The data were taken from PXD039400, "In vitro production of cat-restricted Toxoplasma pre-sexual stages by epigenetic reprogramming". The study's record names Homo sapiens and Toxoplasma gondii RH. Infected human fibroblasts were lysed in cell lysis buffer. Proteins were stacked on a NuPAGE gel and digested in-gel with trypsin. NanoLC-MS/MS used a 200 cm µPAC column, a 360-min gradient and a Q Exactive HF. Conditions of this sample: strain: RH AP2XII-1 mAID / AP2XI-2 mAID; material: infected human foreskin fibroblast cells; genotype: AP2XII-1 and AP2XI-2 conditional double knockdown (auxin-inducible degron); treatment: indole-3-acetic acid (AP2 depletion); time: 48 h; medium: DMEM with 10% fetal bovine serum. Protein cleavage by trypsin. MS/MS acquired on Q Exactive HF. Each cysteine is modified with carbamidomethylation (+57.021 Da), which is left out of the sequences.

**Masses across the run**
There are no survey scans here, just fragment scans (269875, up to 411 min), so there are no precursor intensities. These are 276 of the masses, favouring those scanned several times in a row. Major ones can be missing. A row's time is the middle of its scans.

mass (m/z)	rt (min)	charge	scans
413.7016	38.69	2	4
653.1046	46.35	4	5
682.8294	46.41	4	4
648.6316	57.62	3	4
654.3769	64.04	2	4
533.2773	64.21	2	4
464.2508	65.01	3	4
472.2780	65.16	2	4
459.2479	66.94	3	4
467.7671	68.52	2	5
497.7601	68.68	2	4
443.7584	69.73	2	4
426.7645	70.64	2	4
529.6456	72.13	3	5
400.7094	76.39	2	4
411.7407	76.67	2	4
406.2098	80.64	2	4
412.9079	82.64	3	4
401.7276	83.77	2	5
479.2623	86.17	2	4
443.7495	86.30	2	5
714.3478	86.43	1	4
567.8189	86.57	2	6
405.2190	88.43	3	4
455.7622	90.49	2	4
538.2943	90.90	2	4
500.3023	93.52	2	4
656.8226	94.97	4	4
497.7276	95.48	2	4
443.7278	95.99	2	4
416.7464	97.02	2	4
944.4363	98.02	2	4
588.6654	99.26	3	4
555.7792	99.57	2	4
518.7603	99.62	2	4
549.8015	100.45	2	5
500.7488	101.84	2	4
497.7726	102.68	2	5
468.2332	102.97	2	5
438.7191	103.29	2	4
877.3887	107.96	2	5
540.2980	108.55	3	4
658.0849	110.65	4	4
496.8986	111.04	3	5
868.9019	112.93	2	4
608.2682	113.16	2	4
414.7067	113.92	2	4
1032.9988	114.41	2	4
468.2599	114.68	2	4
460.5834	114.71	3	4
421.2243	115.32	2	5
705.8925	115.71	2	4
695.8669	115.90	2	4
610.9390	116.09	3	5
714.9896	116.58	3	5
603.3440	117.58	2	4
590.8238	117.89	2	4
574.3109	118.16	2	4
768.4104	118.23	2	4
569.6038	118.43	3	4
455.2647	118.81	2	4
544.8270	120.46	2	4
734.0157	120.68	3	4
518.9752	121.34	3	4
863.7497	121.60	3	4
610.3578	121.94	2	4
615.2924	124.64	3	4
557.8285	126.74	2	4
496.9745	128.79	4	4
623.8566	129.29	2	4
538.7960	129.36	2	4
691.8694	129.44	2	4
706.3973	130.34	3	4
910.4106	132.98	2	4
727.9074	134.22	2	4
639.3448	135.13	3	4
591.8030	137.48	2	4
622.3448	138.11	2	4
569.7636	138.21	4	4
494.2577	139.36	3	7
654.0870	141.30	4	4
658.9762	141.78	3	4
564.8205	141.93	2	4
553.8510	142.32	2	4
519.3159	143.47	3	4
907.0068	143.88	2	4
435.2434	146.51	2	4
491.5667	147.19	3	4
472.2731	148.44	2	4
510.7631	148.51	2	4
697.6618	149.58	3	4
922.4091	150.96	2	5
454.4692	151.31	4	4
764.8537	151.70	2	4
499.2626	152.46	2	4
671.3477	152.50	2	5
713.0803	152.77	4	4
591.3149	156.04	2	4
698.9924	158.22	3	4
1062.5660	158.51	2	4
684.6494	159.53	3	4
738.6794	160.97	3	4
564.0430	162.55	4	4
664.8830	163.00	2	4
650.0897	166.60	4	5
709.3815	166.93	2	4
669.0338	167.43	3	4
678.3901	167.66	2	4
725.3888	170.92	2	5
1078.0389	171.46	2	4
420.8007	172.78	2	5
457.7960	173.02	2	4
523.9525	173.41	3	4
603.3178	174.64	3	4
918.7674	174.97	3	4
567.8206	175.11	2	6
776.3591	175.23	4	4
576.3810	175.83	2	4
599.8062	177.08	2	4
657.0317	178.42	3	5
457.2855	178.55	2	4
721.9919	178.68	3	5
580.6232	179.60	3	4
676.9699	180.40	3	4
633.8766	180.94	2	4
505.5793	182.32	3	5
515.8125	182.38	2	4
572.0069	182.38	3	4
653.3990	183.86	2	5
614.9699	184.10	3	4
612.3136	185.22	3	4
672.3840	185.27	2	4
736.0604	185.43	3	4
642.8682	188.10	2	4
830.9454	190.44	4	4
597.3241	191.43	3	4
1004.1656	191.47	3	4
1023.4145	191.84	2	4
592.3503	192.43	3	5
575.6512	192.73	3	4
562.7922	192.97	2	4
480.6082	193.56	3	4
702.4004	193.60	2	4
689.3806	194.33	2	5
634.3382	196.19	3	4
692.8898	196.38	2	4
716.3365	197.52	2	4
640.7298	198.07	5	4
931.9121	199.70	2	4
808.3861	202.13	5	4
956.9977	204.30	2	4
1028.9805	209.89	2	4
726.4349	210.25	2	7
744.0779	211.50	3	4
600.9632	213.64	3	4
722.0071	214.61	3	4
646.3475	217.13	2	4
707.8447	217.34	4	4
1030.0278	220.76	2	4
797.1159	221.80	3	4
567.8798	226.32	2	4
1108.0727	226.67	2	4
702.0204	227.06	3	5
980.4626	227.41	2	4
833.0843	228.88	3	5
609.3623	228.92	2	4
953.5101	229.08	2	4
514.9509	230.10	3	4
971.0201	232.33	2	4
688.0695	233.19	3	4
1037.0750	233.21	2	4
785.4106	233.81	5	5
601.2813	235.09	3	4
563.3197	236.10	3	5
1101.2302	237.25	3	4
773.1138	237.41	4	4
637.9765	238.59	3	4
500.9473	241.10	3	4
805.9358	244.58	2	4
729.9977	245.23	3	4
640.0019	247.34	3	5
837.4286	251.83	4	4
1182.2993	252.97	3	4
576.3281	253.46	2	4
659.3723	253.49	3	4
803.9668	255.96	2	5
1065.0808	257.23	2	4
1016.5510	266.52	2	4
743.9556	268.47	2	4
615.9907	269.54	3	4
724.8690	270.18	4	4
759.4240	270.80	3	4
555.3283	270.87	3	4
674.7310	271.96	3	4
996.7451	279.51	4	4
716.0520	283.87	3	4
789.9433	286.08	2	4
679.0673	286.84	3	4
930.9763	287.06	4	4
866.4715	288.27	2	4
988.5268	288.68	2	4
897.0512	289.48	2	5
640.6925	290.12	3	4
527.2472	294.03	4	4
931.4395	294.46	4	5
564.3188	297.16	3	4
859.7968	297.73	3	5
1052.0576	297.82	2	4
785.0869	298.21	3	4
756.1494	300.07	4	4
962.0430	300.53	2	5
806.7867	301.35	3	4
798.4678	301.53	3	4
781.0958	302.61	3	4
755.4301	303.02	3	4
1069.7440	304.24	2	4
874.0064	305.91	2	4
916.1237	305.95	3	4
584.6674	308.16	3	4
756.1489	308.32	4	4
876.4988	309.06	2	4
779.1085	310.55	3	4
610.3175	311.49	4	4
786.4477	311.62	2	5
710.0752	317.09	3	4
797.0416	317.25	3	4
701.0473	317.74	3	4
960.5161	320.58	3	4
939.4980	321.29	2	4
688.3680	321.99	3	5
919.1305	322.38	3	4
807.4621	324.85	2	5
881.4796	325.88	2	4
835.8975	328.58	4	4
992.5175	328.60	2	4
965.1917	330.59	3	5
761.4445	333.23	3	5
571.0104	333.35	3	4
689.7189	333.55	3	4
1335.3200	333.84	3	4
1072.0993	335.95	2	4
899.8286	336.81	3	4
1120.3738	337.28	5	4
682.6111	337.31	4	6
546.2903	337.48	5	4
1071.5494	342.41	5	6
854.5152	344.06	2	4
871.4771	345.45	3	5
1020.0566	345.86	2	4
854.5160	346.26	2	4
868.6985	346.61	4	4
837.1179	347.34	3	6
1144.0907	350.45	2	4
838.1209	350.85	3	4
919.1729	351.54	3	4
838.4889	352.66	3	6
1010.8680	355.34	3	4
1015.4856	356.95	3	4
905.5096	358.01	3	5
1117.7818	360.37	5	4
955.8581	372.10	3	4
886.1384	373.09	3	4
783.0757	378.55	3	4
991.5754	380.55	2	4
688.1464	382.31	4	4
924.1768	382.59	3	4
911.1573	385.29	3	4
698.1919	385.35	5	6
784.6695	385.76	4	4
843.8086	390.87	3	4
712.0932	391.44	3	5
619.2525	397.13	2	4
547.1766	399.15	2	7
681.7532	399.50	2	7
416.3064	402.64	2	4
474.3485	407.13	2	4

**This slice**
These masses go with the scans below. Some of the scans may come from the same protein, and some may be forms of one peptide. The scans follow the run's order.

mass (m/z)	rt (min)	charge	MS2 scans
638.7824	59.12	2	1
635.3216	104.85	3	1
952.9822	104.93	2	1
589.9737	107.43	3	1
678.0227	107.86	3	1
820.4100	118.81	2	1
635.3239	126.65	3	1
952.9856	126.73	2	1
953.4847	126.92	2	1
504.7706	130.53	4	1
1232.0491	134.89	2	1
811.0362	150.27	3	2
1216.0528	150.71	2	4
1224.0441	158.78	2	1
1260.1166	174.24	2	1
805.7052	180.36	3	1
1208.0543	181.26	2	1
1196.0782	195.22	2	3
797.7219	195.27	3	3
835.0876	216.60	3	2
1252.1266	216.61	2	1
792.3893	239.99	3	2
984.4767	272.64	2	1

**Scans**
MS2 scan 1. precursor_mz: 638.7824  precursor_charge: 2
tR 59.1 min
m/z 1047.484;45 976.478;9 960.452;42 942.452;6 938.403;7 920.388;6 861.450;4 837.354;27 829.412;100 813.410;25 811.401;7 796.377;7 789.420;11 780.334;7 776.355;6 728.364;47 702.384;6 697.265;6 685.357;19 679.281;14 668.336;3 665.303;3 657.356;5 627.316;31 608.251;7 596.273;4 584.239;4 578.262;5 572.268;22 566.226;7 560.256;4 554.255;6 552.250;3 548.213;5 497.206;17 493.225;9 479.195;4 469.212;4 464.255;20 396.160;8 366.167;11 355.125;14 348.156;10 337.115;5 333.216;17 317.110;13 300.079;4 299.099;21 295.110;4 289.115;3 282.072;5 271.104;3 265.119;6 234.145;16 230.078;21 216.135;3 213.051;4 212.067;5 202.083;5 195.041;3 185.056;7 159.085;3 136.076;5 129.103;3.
Top candidate: DNSMTTYMVSK [99%]
From: Heat shock protein 90 (BN1205_082150, A0A0F7V6Y1, Toxoplasma gondii)
Fragment assignments: 234.15: y2, 333.22: y3, 464.26: y4, 627.32: y5, 728.36: y6, 829.41: y7, 960.45: y8, 1047.48: y9, 230.08: b2, 317.11: b3, 129.10: y1-18, 216.14: y2-18, 811.40: y7-18, 942.45: y8-18, 572.27: y10-18^2, 212.07: b2-18, 213.05: b2-17, 299.10: b3-18, 300.08: b3-17, 202.08: a2, 289.12: a3, 265.12: int TY, 295.11: int YM, 348.16: int TTY-18, 366.17: int TTY, 396.16: int TYM, 497.21: int MTTY, 136.08: immonium Y

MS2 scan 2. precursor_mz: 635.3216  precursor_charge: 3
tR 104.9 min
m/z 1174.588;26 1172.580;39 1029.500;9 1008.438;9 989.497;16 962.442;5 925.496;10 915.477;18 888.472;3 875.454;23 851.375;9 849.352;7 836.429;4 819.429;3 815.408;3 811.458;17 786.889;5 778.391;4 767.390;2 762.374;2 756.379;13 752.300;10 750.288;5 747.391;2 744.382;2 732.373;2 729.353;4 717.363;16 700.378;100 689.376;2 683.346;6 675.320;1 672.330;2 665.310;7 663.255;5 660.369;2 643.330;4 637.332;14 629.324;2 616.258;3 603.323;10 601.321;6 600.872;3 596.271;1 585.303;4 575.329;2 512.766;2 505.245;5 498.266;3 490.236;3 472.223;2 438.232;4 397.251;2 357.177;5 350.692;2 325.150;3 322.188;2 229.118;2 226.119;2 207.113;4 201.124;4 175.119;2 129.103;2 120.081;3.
Top candidate: KTMEINPTNPIM[+15.9949]EELK [90%]
From: Heat shock protein 90 (BN1205_082150, A0A0F7V6Y1, Toxoplasma gondii)
Fragment assignments: 665.31: y5, 778.39: y6, 875.45: y7, 438.23: y7^2, 989.50: y8, 490.24: b4, 603.32: b5, 717.36: b6, 915.48: b8, 1029.50: b9, 129.10: y1-18, 601.32: y5-64, 811.46: y7-64, 925.50: y8-64, 472.22: b4-18, 585.30: b5-18, 629.32: prec-18^3, 357.18: int EIN, 729.35: int PIM[+15.9949]EEL
Likely co-fragmented peptide: FSPSANKPLIVSCGWDK, charge 3, m/z 635.99; its peaks: 505.25: y4, 732.37: b7, 752.30: y6, 851.38: y7, 1174.59: y10

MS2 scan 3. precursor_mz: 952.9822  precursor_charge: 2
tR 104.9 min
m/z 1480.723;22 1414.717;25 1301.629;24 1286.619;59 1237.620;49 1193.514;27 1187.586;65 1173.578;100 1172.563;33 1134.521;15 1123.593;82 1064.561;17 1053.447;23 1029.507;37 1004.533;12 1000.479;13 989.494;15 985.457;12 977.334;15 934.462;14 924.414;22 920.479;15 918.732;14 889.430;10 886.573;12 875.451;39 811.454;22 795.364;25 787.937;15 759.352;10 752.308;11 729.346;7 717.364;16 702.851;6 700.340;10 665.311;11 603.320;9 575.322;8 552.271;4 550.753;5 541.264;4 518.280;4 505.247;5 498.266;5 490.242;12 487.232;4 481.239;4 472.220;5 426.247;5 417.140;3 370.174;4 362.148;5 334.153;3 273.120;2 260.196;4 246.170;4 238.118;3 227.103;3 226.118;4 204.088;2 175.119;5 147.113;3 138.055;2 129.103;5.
Top candidate: KTMEINPTNPIM[+15.9949]EELK isolated at M+1 [99%]
From: Heat shock protein 90 (BN1205_082150, A0A0F7V6Y1, Toxoplasma gondii)
Fragment assignments: 147.11: y1, 260.20: y2, 518.28: y4, 665.31: y5, 875.45: y7, 989.49: y8, 1187.59: y10, 1301.63: y11, 1414.72: y12, 490.24: b4, 603.32: b5, 717.36: b6, 1029.51: b9, 129.10: y1-18, 811.45: y7-64, 1123.59: y10-64, 472.22: b4-18, 700.34: b6-17, 575.32: a5, 920.48: prec-64^2, 729.35: int PIM[+15.9949]EEL

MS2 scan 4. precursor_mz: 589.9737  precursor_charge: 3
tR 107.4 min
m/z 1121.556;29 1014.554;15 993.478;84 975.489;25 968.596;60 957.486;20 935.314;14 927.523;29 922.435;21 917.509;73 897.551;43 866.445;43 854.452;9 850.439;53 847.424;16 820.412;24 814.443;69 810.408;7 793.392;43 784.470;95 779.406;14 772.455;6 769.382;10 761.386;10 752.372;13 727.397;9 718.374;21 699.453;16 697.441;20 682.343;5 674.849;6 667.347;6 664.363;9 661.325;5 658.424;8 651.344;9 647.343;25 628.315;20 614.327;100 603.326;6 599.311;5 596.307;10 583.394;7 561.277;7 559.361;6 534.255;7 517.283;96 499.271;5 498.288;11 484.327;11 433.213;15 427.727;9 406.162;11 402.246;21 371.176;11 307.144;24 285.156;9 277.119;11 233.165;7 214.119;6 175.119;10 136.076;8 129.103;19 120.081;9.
Top candidate: KFEELKAEFEPLCK [99%]
From: Heat shock protein 90 (BN1205_082150, A0A0F7V6Y1, Toxoplasma gondii)
Fragment assignments: 307.14: y2, 517.28: y4, 793.39: y6, 922.44: y7, 993.48: y8, 1121.56: y9, 561.28: y9^2, 682.34: y11^2, 820.41: y13^2, 534.26: b4, 647.34: b5, 674.85: b11^2, 129.10: y1-18, 499.27: y4-18, 628.32: y5-18, 957.49: b8-18, 371.18: int PLC, 406.16: int FEE, 120.08: immonium F

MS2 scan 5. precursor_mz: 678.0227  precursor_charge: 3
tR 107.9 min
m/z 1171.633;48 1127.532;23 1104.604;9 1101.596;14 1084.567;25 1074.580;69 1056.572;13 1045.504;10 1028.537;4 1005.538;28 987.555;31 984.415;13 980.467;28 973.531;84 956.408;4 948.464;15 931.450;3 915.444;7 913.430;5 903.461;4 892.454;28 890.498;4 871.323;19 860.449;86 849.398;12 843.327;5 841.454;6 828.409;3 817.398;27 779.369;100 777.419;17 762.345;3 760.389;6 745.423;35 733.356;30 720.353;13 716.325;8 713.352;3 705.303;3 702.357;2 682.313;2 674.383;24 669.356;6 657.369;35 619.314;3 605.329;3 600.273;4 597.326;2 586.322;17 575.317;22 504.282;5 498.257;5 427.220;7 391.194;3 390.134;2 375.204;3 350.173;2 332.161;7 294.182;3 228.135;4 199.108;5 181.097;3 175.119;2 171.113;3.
Top candidate: KTM[+15.9949]EINPTNPIMEELKK [90%]
From: Heat shock protein 90 (BN1205_082150, A0A0F7V6Y1, Toxoplasma gondii)
Fragment assignments: 777.42: y6, 890.50: y7, 987.56: y8, 1101.60: y9, 619.31: b5, 733.36: b6, 931.45: b8, 1045.50: b9, 760.39: y6-17, 1084.57: y9-17, 669.36: b6-64, 716.33: b6-17, 903.46: a8

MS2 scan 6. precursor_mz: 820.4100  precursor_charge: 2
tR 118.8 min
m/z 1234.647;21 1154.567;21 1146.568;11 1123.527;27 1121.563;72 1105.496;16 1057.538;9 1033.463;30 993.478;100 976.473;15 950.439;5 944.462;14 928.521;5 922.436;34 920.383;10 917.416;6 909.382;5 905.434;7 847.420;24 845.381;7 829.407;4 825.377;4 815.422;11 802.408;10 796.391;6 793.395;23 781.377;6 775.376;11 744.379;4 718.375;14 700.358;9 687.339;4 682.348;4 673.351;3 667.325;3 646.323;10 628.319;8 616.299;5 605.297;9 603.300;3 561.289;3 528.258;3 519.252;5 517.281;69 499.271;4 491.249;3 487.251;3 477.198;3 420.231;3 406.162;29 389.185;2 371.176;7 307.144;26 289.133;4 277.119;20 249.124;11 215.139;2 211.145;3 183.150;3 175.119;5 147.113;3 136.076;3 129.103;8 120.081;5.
Against scan 4, the neutral mass is about 128.09 Da lighter. The peaks in common include scan 4's y2, y4, y6, y7, y8, y9, y9^2 and y11^2. Moved by the same mass: scan 4's b4 to 406.16 (b3 here), b5 to 519.25 (b4 here).
Top candidate: FEELKAEFEPLCK [99%]
From: Heat shock protein 90 (BN1205_082150, A0A0F7V6Y1, Toxoplasma gondii)
Fragment assignments: 147.11: y1, 307.14: y2, 420.23: y3, 517.28: y4, 646.32: y5, 793.40: y6, 922.44: y7, 993.48: y8, 1121.56: y9, 561.29: y9^2, 1234.65: y10, 682.35: y11^2, 277.12: b2, 406.16: b3, 519.25: b4, 718.38: b6, 847.42: b7, 1123.53: b9, 129.10: y1-18, 289.13: y2-18, 499.27: y4-18, 628.32: y5-18, 775.38: y6-18, 673.35: y11-18^2, 700.36: b6-18, 829.41: b7-18, 976.47: b8-18, 249.12: a2, 491.25: a4, 183.15: int PL-28, 211.15: int PL, 371.18: int PLC, 477.20: int AEFE, 120.08: immonium F

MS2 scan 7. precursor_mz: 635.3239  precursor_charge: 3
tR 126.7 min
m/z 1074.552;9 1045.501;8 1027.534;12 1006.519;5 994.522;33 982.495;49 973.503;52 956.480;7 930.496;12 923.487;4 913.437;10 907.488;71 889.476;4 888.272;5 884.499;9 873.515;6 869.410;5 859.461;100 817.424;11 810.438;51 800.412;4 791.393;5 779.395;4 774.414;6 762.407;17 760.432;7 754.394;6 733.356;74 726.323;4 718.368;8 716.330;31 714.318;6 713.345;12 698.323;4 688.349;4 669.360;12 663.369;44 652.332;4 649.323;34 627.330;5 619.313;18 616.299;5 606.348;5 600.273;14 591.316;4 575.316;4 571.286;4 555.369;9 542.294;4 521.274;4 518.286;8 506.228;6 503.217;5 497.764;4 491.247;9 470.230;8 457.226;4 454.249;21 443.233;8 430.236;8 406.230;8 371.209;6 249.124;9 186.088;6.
Against scan 5, the neutral mass is about 128.10 Da lighter. The peaks in common include that scan's b5, b6 and b9. Shifted by that mass: that scan's y6 to 649.32 (y5 here), y7 to 762.41 (y6 here), y8 to 859.46 (y7 here), y9 to 973.50 (y8 here).
Top candidate: KTM[+15.9949]EINPTNPIMEELK [99%]
From: Heat shock protein 90 (BN1205_082150, A0A0F7V6Y1, Toxoplasma gondii)
Fragment assignments: 518.29: y4, 649.32: y5, 762.41: y6, 859.46: y7, 430.24: y7^2, 973.50: y8, 1074.55: y9, 506.23: b4, 619.31: b5, 733.36: b6, 1045.50: b9, 956.48: y8-17, 669.36: b6-64, 716.33: b6-17, 457.23: b8-18^2, 591.32: a5, 503.22: int IMEE, 600.27: int PIMEE
Likely co-fragmented peptide: EFSPFGSITSAK, charge 2, m/z 635.82; its peaks: 406.23: y4, 606.35: y6, 663.37: y7, 810.44: y8, 907.49: y9, 994.52: y10

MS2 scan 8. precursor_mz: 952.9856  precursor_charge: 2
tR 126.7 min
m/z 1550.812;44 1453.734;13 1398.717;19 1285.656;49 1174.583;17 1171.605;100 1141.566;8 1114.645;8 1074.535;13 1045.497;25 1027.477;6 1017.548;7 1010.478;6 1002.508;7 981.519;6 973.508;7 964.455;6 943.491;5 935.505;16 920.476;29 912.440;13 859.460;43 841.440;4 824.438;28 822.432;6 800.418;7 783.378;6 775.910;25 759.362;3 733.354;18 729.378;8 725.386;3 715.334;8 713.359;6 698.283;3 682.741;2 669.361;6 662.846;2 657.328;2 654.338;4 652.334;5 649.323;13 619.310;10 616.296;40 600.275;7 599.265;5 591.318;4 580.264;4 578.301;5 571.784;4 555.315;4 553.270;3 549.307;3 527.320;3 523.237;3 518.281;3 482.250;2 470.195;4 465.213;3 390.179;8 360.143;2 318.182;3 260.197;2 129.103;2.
Top candidate: KTM[+15.9949]EINPTNPIMEELK isolated at M+1 [99%]
From: Heat shock protein 90 (BN1205_082150, A0A0F7V6Y1, Toxoplasma gondii)
Fragment assignments: 260.20: y2, 518.28: y4, 649.32: y5, 859.46: y7, 973.51: y8, 1171.61: y10, 1285.66: y11, 1398.72: y12, 619.31: b5, 733.35: b6, 1045.50: b9, 571.78: b10^2, 129.10: y1-18, 841.44: y7-18, 555.32: b5-64, 669.36: b6-64, 1027.48: b9-18, 591.32: a5, 920.48: prec-64^2, 713.36: int PIMEEL

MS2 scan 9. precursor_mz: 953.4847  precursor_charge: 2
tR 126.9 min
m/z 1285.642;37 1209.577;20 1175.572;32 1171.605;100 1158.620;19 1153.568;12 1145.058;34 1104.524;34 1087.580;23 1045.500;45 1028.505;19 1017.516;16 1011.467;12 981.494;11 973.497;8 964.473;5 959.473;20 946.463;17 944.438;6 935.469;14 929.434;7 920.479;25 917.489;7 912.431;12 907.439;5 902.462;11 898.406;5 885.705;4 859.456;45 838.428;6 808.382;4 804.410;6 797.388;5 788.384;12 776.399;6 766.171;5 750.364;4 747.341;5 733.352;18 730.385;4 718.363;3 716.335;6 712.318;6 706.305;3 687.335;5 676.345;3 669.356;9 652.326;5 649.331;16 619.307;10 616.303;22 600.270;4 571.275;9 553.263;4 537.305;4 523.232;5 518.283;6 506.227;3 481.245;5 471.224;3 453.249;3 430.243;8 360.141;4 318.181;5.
Top candidate: KTM[+15.9949]EINPTNPIMEELK isolated at M+2 [90%]
From: Heat shock protein 90 (BN1205_082150, A0A0F7V6Y1, Toxoplasma gondii)
Fragment assignments: 518.28: y4, 649.33: y5, 859.46: y7, 973.50: y8, 1171.61: y10, 1285.64: y11, 506.23: b4, 619.31: b5, 733.35: b6, 1045.50: b9, 669.36: b6-64, 716.34: b6-17, 981.49: b9-64, 920.48: prec-64^2, 471.22: int PIME, 600.27: int PIMEE

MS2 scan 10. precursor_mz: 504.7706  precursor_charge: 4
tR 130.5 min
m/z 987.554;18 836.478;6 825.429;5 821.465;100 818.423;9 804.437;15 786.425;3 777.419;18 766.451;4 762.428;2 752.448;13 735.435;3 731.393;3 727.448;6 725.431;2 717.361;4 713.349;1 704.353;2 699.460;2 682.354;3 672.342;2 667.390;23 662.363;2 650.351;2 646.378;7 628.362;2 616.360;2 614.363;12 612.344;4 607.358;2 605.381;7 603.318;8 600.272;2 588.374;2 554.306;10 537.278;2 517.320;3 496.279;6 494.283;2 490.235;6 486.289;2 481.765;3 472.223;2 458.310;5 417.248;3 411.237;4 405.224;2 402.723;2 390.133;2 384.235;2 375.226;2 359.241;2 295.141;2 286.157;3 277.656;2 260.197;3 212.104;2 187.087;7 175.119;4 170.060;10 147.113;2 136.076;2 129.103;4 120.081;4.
Relative to scan 5, the neutral mass is about 15.99 Da lighter. Shared peaks include that scan's y6 and y8. Shifted by that mass: scan 5's b5 to 603.32, b6 to 717.36.
Top candidate: KTMEINPTNPIMEELKK [90%]
From: Heat shock protein 90 (BN1205_082150, A0A0F7V6Y1, Toxoplasma gondii)
Fragment assignments: 147.11: y1, 646.38: y5, 777.42: y6, 987.55: y8, 494.28: y8^2, 650.35: y11^2, 490.24: b4, 603.32: b5, 717.36: b6, 129.10: y1-18, 628.36: y5-18, 472.22: b4-18

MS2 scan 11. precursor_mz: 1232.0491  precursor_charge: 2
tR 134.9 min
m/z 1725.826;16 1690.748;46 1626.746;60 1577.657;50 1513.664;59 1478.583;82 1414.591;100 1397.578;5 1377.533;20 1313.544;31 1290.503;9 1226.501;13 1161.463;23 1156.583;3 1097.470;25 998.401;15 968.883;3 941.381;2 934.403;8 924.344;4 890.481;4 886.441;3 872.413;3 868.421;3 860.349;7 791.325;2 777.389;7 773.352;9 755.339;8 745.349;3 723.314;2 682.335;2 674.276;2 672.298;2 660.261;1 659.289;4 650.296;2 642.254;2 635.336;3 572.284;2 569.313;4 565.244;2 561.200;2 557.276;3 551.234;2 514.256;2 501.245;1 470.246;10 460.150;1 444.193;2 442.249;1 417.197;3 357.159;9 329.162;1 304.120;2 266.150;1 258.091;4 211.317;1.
Top candidate: ITDSPCVLVTSEYGW[+31.9898]SANM[+15.9949]ER [90%]
From: Heat shock protein 90 (BN1205_082150, A0A0F7V6Y1, Toxoplasma gondii)
Fragment assignments: 565.24: y4, 723.31: y6, 941.38: y7, 998.40: y8, 1161.46: y9, 1290.50: y10, 1377.53: y11, 1478.58: y12, 1577.66: y13, 1690.75: y14, 417.20: b4, 514.26: b5, 674.28: b6, 773.35: b7, 886.44: b8, 501.25: y4-64, 924.34: y7-17, 934.40: y8-64, 1097.47: y9-64, 1313.54: y11-64, 1414.59: y12-64, 1513.66: y13-64, 1626.75: y14-64, 755.34: b7-18, 868.42: b8-18, 258.09: int PC, 357.16: int PCV, 444.19: int SPCV, 460.15: int DSPC, 470.25: int PCVL, 569.31: int PCVLV

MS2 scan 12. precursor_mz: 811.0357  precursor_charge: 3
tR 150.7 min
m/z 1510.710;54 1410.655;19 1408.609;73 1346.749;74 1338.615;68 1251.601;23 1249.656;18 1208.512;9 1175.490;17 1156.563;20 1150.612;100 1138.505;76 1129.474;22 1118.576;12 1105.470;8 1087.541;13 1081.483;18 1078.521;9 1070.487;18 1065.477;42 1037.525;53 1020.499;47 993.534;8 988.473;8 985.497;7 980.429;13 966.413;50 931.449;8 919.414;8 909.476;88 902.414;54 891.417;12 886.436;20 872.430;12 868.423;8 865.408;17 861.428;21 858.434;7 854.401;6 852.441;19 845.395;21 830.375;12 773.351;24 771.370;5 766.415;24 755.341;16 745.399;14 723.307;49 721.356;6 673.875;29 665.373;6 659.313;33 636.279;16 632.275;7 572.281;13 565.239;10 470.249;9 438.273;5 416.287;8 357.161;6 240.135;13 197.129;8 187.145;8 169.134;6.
Relative to scan 11, this peptide measures about 32.00 Da lighter. The peaks in common include scan 11's b7, b8, y4 and y6. Moved by the same mass: scan 11's y8 to 966.41, y9 to 1129.47.
Top candidate: ITDSPCVLVTSEYGWSANM[+15.9949]ER [90%]
From: Heat shock protein 90 (BN1205_082150, A0A0F7V6Y1, Toxoplasma gondii)
Fragment assignments: 565.24: y4, 636.28: y5, 723.31: y6, 966.41: y8, 1129.47: y9, 773.35: b7, 886.44: b8, 985.50: b9, 572.28: y5-64, 659.31: y6-64, 845.40: y7-64, 902.41: y8-64, 1065.48: y9-64, 197.13: b2-18, 755.34: b7-18, 868.42: b8-18, 187.15: a2, 858.43: a8
Likely co-fragmented peptide: SSVPVLQGSSFDGVIK, charge 2, m/z 810.44; its peaks: 416.29: y4, 852.44: y8, 1037.53: y10, 1150.61: y11

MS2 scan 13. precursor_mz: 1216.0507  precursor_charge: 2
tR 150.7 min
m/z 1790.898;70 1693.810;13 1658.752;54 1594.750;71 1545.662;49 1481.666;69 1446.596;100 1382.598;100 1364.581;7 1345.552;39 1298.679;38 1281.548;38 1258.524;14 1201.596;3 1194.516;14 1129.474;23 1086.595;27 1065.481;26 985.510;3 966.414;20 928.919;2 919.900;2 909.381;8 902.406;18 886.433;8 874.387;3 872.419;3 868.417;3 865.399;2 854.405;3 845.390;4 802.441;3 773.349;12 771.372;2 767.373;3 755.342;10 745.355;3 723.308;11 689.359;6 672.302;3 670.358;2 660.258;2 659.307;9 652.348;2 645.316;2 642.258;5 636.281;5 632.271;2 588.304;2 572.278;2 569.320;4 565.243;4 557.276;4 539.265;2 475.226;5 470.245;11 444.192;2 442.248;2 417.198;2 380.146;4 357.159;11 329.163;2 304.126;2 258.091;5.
The same neutral mass as scan 12, at another charge and at about the same time. Shared peaks include scan 12's b7, b8, b9, y4, y5, y6, y8 and y9.
Top candidate: ITDSPCVLVTSEYGWSANM[+15.9949]ER [99%]
From: Heat shock protein 90 (BN1205_082150, A0A0F7V6Y1, Toxoplasma gondii)
Fragment assignments: 565.24: y4, 636.28: y5, 723.31: y6, 909.38: y7, 966.41: y8, 1129.47: y9, 1258.52: y10, 1345.55: y11, 1446.60: y12, 1545.66: y13, 1658.75: y14, 417.20: b4, 773.35: b7, 886.43: b8, 985.51: b9, 572.28: y5-64, 659.31: y6-64, 845.39: y7-64, 902.41: y8-64, 1065.48: y9-64, 1194.52: y10-64, 1281.55: y11-64, 1382.60: y12-64, 1481.67: y13-64, 1594.75: y14-64, 1693.81: y15-64, 755.34: b7-18, 868.42: b8-18, 745.36: a7, 357.16: int PCV, 380.15: int SEY, 444.19: int SPCV, 470.25: int PCVL, 670.36: int PCVLVT

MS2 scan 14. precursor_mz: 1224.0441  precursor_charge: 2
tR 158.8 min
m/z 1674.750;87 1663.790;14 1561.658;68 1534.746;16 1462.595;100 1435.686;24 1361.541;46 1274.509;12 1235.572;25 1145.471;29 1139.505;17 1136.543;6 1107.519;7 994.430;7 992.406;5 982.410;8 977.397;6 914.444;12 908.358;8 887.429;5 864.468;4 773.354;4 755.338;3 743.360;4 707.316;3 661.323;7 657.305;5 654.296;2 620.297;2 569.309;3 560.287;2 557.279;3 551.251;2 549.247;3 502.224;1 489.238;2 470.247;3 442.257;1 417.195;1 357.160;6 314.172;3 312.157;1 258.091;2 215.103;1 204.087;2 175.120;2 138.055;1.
Against scan 11, this peptide measures about 16.01 Da lighter. Recurring here: scan 11's b4 and b7. Moved by the same mass: scan 11's y4 to 549.25, y6 to 707.32, y8 to 982.41, y9 to 1145.47, y10 to 1274.51.
Top candidate: ITDSPCVLVTSEYGW[+31.9898]SANMER [90%]
From: Heat shock protein 90 (BN1205_082150, A0A0F7V6Y1, Toxoplasma gondii)
Fragment assignments: 175.12: y1, 549.25: y4, 707.32: y6, 982.41: y8, 1145.47: y9, 1274.51: y10, 1361.54: y11, 1462.60: y12, 1561.66: y13, 1674.75: y14, 417.20: b4, 773.35: b7, 908.36: y7-17, 312.16: b3-18, 755.34: b7-18, 258.09: int PC, 357.16: int PCV, 470.25: int PCVL

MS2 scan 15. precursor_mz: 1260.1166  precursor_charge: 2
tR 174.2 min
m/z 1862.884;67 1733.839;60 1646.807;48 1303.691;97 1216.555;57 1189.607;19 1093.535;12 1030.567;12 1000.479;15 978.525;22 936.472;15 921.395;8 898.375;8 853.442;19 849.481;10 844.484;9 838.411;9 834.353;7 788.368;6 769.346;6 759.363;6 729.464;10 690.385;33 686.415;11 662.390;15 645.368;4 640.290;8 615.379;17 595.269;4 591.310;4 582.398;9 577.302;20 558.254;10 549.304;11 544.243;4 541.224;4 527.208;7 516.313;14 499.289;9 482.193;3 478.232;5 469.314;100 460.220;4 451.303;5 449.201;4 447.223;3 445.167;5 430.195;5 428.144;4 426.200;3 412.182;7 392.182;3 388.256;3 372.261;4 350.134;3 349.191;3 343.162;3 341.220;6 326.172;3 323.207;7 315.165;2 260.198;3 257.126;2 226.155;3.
Top candidate: KGYEVIYM[+15.9949]TDPIDEYAVQQLK [90%]
From: Heat shock protein 90 (BN1205_082150, A0A0F7V6Y1, Toxoplasma gondii)
Fragment assignments: 260.20: y2, 388.26: y3, 516.31: y4, 615.38: y5, 686.42: y6, 849.48: y7, 978.53: y8, 1093.54: y9, 1303.69: y11, 349.19: b3, 478.23: b4, 577.30: b5, 690.39: b6, 853.44: b7, 1000.48: b8, 1216.56: b10, 499.29: y4-17, 1189.61: y10-17, 460.22: b4-18, 549.30: a5, 662.39: a6, 257.13: int QQ, 326.17: int DPI, 350.13: int GYE, 392.18: int YEV, 449.20: int GYEV

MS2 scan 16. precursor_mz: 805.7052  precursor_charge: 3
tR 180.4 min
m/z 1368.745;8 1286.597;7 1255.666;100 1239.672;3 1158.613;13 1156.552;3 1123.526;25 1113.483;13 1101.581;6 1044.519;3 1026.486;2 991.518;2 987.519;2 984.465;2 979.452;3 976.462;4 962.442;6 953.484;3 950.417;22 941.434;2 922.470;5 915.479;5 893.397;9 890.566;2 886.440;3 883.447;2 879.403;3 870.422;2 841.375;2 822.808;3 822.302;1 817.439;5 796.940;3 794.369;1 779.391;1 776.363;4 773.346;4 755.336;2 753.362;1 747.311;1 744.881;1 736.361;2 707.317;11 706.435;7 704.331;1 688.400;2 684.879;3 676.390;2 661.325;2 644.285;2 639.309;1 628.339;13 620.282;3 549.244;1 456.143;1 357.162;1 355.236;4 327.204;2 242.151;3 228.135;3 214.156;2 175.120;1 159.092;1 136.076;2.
Relative to scan 12, this peptide measures about 15.99 Da lighter. The peaks in common include scan 12's b7 and b8. Moved by the same mass: that scan's y4 to 549.24, y5 to 620.28, y6 to 707.32, y8 to 950.42, y9 to 1113.48.
Top candidate: ITDSPCVLVTSEYGWSANMER [90%]
From: Heat shock protein 90 (BN1205_082150, A0A0F7V6Y1, Toxoplasma gondii)
Fragment assignments: 175.12: y1, 549.24: y4, 620.28: y5, 707.32: y6, 893.40: y7, 950.42: y8, 1113.48: y9, 773.35: b7, 886.44: b8, 755.34: b7-18, 136.08: immonium Y, 159.09: immonium W
Likely co-fragmented peptide: QLLPGGGAVEAELSLR, charge 2, m/z 805.45; its peaks: 242.15: b2, 355.24: b3, 688.40: y6, 817.44: y7, 1158.61: y12, 1255.67: y13, 1368.75: y14

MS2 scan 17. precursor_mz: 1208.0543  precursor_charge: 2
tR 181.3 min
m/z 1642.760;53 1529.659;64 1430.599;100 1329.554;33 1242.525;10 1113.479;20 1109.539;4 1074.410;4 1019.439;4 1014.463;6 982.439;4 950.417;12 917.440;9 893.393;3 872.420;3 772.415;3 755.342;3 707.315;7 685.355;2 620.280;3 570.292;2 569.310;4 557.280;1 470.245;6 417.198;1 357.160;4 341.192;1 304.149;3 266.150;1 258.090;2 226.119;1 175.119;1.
The same neutral mass as scan 16, in a different charge state. Recurring here: that scan's y1, y5, y6, y7, y8 and y9.
Top candidate: ITDSPCVLVTSEYGWSANMER [99%]
From: Heat shock protein 90 (BN1205_082150, A0A0F7V6Y1, Toxoplasma gondii)
Fragment assignments: 175.12: y1, 620.28: y5, 707.32: y6, 893.39: y7, 950.42: y8, 1113.48: y9, 1242.53: y10, 1329.55: y11, 1430.60: y12, 1529.66: y13, 1642.76: y14, 417.20: b4, 755.34: b7-18, 258.09: int PC, 357.16: int PCV, 470.25: int PCVL, 569.31: int PCVLV

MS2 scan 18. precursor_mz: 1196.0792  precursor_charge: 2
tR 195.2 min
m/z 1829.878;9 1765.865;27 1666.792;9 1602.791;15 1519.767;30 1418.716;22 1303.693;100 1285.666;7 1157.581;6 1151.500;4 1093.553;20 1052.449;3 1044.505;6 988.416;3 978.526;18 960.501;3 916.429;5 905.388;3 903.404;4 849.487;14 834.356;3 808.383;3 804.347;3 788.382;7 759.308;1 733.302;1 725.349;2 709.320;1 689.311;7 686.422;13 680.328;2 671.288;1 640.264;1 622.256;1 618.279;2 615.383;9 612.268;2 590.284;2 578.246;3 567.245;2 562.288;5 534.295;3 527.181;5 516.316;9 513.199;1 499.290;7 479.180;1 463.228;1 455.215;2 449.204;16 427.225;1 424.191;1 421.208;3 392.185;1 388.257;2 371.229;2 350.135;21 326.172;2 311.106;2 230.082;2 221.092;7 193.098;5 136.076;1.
Compared with scan 15, this peptide measures about 128.07 Da lighter. Shared peaks include that scan's y3, y4, y5, y6, y7, y8, y9 and y11.
Top candidate: GYEVIYM[+15.9949]TDPIDEYAVQQLK [99%]
From: Heat shock protein 90 (BN1205_082150, A0A0F7V6Y1, Toxoplasma gondii)
Fragment assignments: 388.26: y3, 516.32: y4, 615.38: y5, 686.42: y6, 849.49: y7, 978.53: y8, 1093.55: y9, 1303.69: y11, 1418.72: y12, 1519.77: y13, 1666.79: y14, 1829.88: y15, 221.09: b2, 350.14: b3, 449.20: b4, 562.29: b5, 725.35: b6, 371.23: y3-17, 499.29: y4-17, 1765.87: y15-64, 808.38: b7-64, 193.10: a2, 421.21: a4, 534.30: a5, 311.11: int YM[+15.9949], 326.17: int DPI, 392.19: int YEV, 424.19: int IYM[+15.9949], 455.22: int PIDE, 479.18: int DEYA, 527.18: int YM[+15.9949]TD, 618.28: int PIDEY, 689.31: int PIDEYA, 136.08: immonium Y

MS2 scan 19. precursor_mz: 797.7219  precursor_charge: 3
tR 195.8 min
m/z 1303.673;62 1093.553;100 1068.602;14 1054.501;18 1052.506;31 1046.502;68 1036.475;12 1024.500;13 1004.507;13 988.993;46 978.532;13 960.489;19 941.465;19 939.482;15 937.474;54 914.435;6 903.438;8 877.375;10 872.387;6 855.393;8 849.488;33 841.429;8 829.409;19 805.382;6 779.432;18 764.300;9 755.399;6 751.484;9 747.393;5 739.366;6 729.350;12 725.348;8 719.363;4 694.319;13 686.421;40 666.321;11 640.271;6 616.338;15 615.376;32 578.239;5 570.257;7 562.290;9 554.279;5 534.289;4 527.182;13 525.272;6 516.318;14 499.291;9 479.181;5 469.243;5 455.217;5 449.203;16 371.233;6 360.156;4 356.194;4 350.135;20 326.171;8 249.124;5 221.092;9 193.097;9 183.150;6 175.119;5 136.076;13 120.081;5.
The same neutral mass as scan 18, at another charge. The peaks in common include that scan's b6, y4, y5, y6, y7, y8, y9 and y11.
Top candidate: GYEVIYM[+15.9949]TDPIDEYAVQQLK [99%]
From: Heat shock protein 90 (BN1205_082150, A0A0F7V6Y1, Toxoplasma gondii)
Fragment assignments: 516.32: y4, 615.38: y5, 686.42: y6, 849.49: y7, 978.53: y8, 1093.55: y9, 1303.67: y11, 221.09: b2, 350.14: b3, 449.20: b4, 562.29: b5, 725.35: b6, 872.39: b7, 371.23: y3-17, 499.29: y4-17, 193.10: a2, 534.29: a5, 326.17: int DPI, 356.19: int VQQ, 455.22: int PIDE, 479.18: int DEYA, 527.18: int YM[+15.9949]TD, 136.08: immonium Y

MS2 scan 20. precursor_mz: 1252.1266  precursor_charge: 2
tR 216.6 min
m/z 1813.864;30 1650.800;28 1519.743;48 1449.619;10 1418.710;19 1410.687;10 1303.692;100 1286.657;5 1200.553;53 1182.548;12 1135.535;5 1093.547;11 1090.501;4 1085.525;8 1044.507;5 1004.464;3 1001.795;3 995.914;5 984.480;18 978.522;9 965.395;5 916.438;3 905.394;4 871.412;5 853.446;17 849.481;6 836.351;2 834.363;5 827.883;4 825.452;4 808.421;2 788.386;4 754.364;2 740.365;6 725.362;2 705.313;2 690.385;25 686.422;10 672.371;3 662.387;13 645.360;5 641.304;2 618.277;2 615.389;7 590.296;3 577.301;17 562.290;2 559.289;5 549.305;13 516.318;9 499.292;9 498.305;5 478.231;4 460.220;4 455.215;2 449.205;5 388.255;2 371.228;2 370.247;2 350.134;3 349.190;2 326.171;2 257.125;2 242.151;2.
Compared with scan 15, this peptide measures about 15.98 Da lighter. The peaks in common include scan 15's y3, y4, y5, y6, y7, y8, y9 and y11. Moved by the same mass: that scan's b8 to 984.48, b10 to 1200.55.
Top candidate: KGYEVIYMTDPIDEYAVQQLK [99%]
From: Heat shock protein 90 (BN1205_082150, A0A0F7V6Y1, Toxoplasma gondii)
Fragment assignments: 388.26: y3, 516.32: y4, 615.39: y5, 686.42: y6, 849.48: y7, 978.52: y8, 1093.55: y9, 1303.69: y11, 1418.71: y12, 1519.74: y13, 1650.80: y14, 1813.86: y15, 349.19: b3, 478.23: b4, 577.30: b5, 690.39: b6, 853.45: b7, 984.48: b8, 1085.53: b9, 1200.55: b10, 1410.69: b12, 827.88: b14^2, 370.25: y3-18, 371.23: y3-17, 498.31: y4-18, 499.29: y4-17, 1286.66: y11-17, 460.22: b4-18, 559.29: b5-18, 672.37: b6-18, 1182.55: b10-18, 754.36: b13-18^2, 549.31: a5, 662.39: a6, 825.45: a7, 242.15: int QL, 257.13: int QQ, 326.17: int DPI, 350.13: int GYE, 449.21: int GYEV, 455.22: int PIDE, 618.28: int PIDEY

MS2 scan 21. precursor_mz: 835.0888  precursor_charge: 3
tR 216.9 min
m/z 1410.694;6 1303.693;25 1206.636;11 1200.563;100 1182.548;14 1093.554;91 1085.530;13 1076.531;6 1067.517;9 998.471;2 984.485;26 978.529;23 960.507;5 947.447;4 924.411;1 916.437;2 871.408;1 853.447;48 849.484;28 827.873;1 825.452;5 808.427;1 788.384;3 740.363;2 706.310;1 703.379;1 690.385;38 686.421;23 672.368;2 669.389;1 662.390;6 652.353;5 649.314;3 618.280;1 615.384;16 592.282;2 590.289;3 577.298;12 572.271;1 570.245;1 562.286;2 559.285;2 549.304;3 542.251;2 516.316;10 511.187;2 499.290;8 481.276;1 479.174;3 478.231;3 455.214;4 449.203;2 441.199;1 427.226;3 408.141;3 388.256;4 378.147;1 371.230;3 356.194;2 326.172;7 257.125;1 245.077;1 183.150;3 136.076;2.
Same neutral mass as scan 20, in a different charge state and at about the same time. Recurring here: that scan's y3, y4, y5, y6, y7, y8, y9 and y11.
Top candidate: KGYEVIYMTDPIDEYAVQQLK [99%]
From: Heat shock protein 90 (BN1205_082150, A0A0F7V6Y1, Toxoplasma gondii)
Fragment assignments: 388.26: y3, 516.32: y4, 615.38: y5, 686.42: y6, 849.48: y7, 978.53: y8, 1093.55: y9, 1206.64: y10, 1303.69: y11, 652.35: y11^2, 478.23: b4, 577.30: b5, 690.39: b6, 853.45: b7, 427.23: b7^2, 984.49: b8, 1085.53: b9, 1200.56: b10, 649.31: b11^2, 1410.69: b12, 371.23: y3-17, 499.29: y4-17, 669.39: y6-17, 960.51: y8-18, 1076.53: y9-17, 559.29: b5-18, 672.37: b6-18, 1067.52: b9-18, 1182.55: b10-18, 549.30: a5, 662.39: a6, 825.45: a7, 245.08: int DE, 257.13: int QQ, 326.17: int DPI, 356.19: int VQQ, 408.14: int DEY, 441.20: int DPID, 449.20: int GYEV, 455.21: int PIDE, 479.17: int DEYA, 511.19: int YMTD, 618.28: int PIDEY, 136.08: immonium Y

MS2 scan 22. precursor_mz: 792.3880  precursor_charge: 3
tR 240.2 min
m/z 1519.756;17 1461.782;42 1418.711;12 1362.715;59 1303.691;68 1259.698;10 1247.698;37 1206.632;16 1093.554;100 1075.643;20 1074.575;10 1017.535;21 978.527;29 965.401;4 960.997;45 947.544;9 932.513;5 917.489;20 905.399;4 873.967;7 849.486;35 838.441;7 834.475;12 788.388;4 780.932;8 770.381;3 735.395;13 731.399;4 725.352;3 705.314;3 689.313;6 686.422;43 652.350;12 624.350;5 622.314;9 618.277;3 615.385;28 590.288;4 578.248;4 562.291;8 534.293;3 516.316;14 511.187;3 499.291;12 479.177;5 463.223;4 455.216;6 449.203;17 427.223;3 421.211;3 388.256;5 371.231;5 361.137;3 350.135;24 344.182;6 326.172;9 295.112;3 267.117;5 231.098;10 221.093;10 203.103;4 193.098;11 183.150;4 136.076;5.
Compared with scan 18, this peptide measures about 16.00 Da lighter. Shared peaks include scan 18's y5, y6, y7, y8, y9, y11, y12 and y13.
Top candidate: GYEVIYMTDPIDEYAVQQLK [99%]
From: Heat shock protein 90 (BN1205_082150, A0A0F7V6Y1, Toxoplasma gondii)
Fragment assignments: 388.26: y3, 516.32: y4, 615.39: y5, 686.42: y6, 849.49: y7, 978.53: y8, 1093.55: y9, 1206.63: y10, 1303.69: y11, 652.35: y11^2, 1418.71: y12, 1519.76: y13, 221.09: b2, 350.14: b3, 449.20: b4, 562.29: b5, 725.35: b6, 371.23: y3-17, 499.29: y4-17, 193.10: a2, 421.21: a4, 534.29: a5, 267.12: int YM-28, 295.11: int YM, 326.17: int DPI, 427.22: int TDPI, 455.22: int PIDE, 463.22: int EYAV, 479.18: int DEYA, 511.19: int YMTD, 618.28: int PIDEY, 689.31: int PIDEYA, 136.08: immonium Y

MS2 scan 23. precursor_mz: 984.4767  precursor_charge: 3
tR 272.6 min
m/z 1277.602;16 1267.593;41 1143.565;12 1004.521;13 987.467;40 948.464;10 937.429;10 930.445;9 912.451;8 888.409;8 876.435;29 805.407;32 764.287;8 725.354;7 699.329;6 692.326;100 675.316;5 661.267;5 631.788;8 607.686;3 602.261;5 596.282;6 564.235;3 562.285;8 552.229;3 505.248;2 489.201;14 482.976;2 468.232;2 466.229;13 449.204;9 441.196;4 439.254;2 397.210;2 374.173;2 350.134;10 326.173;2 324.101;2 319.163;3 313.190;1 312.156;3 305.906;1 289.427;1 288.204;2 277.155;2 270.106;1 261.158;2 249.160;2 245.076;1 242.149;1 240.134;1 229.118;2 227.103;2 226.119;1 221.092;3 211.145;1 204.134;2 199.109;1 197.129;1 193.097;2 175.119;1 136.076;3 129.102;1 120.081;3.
Against scan 22, this peptide measures about 576.27 Da heavier. Recurring here: that scan's b2, b3, b4, b5 and b6.
Top candidate: GYEVIYMTDPIDEYAVQQLKEFDGK [90%]
From: Heat shock protein 90 (BN1205_082150, A0A0F7V6Y1, Toxoplasma gondii)
Fragment assignments: 204.13: y2, 319.16: y3, 466.23: y4, 221.09: b2, 350.13: b3, 449.20: b4, 562.29: b5, 725.35: b6, 129.10: y1-18, 193.10: a2, 120.08: immonium F, 136.08: immonium Y

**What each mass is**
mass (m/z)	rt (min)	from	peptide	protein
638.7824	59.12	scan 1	DNSMTTYMVSK	Heat shock protein 90 (A0A0F7V6Y1)
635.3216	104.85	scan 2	KTMEINPTNPIM[+15.9949]EELK	Heat shock protein 90 (A0A0F7V6Y1)
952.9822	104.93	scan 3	KTMEINPTNPIM[+15.9949]EELK isolated at M+1	Heat shock protein 90 (A0A0F7V6Y1)
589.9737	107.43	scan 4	KFEELKAEFEPLCK	Heat shock protein 90 (A0A0F7V6Y1)
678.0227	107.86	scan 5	KTM[+15.9949]EINPTNPIMEELKK	Heat shock protein 90 (A0A0F7V6Y1)
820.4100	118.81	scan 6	FEELKAEFEPLCK	Heat shock protein 90 (A0A0F7V6Y1)
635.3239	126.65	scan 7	KTM[+15.9949]EINPTNPIMEELK	Heat shock protein 90 (A0A0F7V6Y1)
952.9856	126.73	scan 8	KTM[+15.9949]EINPTNPIMEELK isolated at M+1	Heat shock protein 90 (A0A0F7V6Y1)
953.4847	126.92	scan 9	KTM[+15.9949]EINPTNPIMEELK isolated at M+2	Heat shock protein 90 (A0A0F7V6Y1)
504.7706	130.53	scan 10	KTMEINPTNPIMEELKK	Heat shock protein 90 (A0A0F7V6Y1)
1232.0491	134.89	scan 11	ITDSPCVLVTSEYGW[+31.9898]SANM[+15.9949]ER	Heat shock protein 90 (A0A0F7V6Y1)
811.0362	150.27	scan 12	ITDSPCVLVTSEYGWSANM[+15.9949]ER	Heat shock protein 90 (A0A0F7V6Y1)
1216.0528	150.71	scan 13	ITDSPCVLVTSEYGWSANM[+15.9949]ER	Heat shock protein 90 (A0A0F7V6Y1)
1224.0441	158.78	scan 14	ITDSPCVLVTSEYGW[+31.9898]SANMER	Heat shock protein 90 (A0A0F7V6Y1)
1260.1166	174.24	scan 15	KGYEVIYM[+15.9949]TDPIDEYAVQQLK	Heat shock protein 90 (A0A0F7V6Y1)
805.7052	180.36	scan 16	ITDSPCVLVTSEYGWSANMER	Heat shock protein 90 (A0A0F7V6Y1)
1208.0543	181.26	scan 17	ITDSPCVLVTSEYGWSANMER	Heat shock protein 90 (A0A0F7V6Y1)
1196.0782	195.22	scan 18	GYEVIYM[+15.9949]TDPIDEYAVQQLK	Heat shock protein 90 (A0A0F7V6Y1)
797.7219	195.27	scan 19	GYEVIYM[+15.9949]TDPIDEYAVQQLK	Heat shock protein 90 (A0A0F7V6Y1)
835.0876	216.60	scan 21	KGYEVIYMTDPIDEYAVQQLK	Heat shock protein 90 (A0A0F7V6Y1)
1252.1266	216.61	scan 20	KGYEVIYMTDPIDEYAVQQLK	Heat shock protein 90 (A0A0F7V6Y1)
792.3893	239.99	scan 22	GYEVIYMTDPIDEYAVQQLK	Heat shock protein 90 (A0A0F7V6Y1)
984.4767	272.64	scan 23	GYEVIYMTDPIDEYAVQQLKEFDGK	Heat shock protein 90 (A0A0F7V6Y1)

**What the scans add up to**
- Scans 1, 2, 3, 4, 5, 6, 7, 8, 9, 10, 11, 12, 13, 14, 15, 16, 17, 18, 19, 20, 21, 22 and 23: 9 peptides of Heat shock protein 90 (BN1205_082150, A0A0F7V6Y1, Toxoplasma gondii). These scans cover residues 491-516, 537-550, 569-589 and 598-625 of its 708 residues.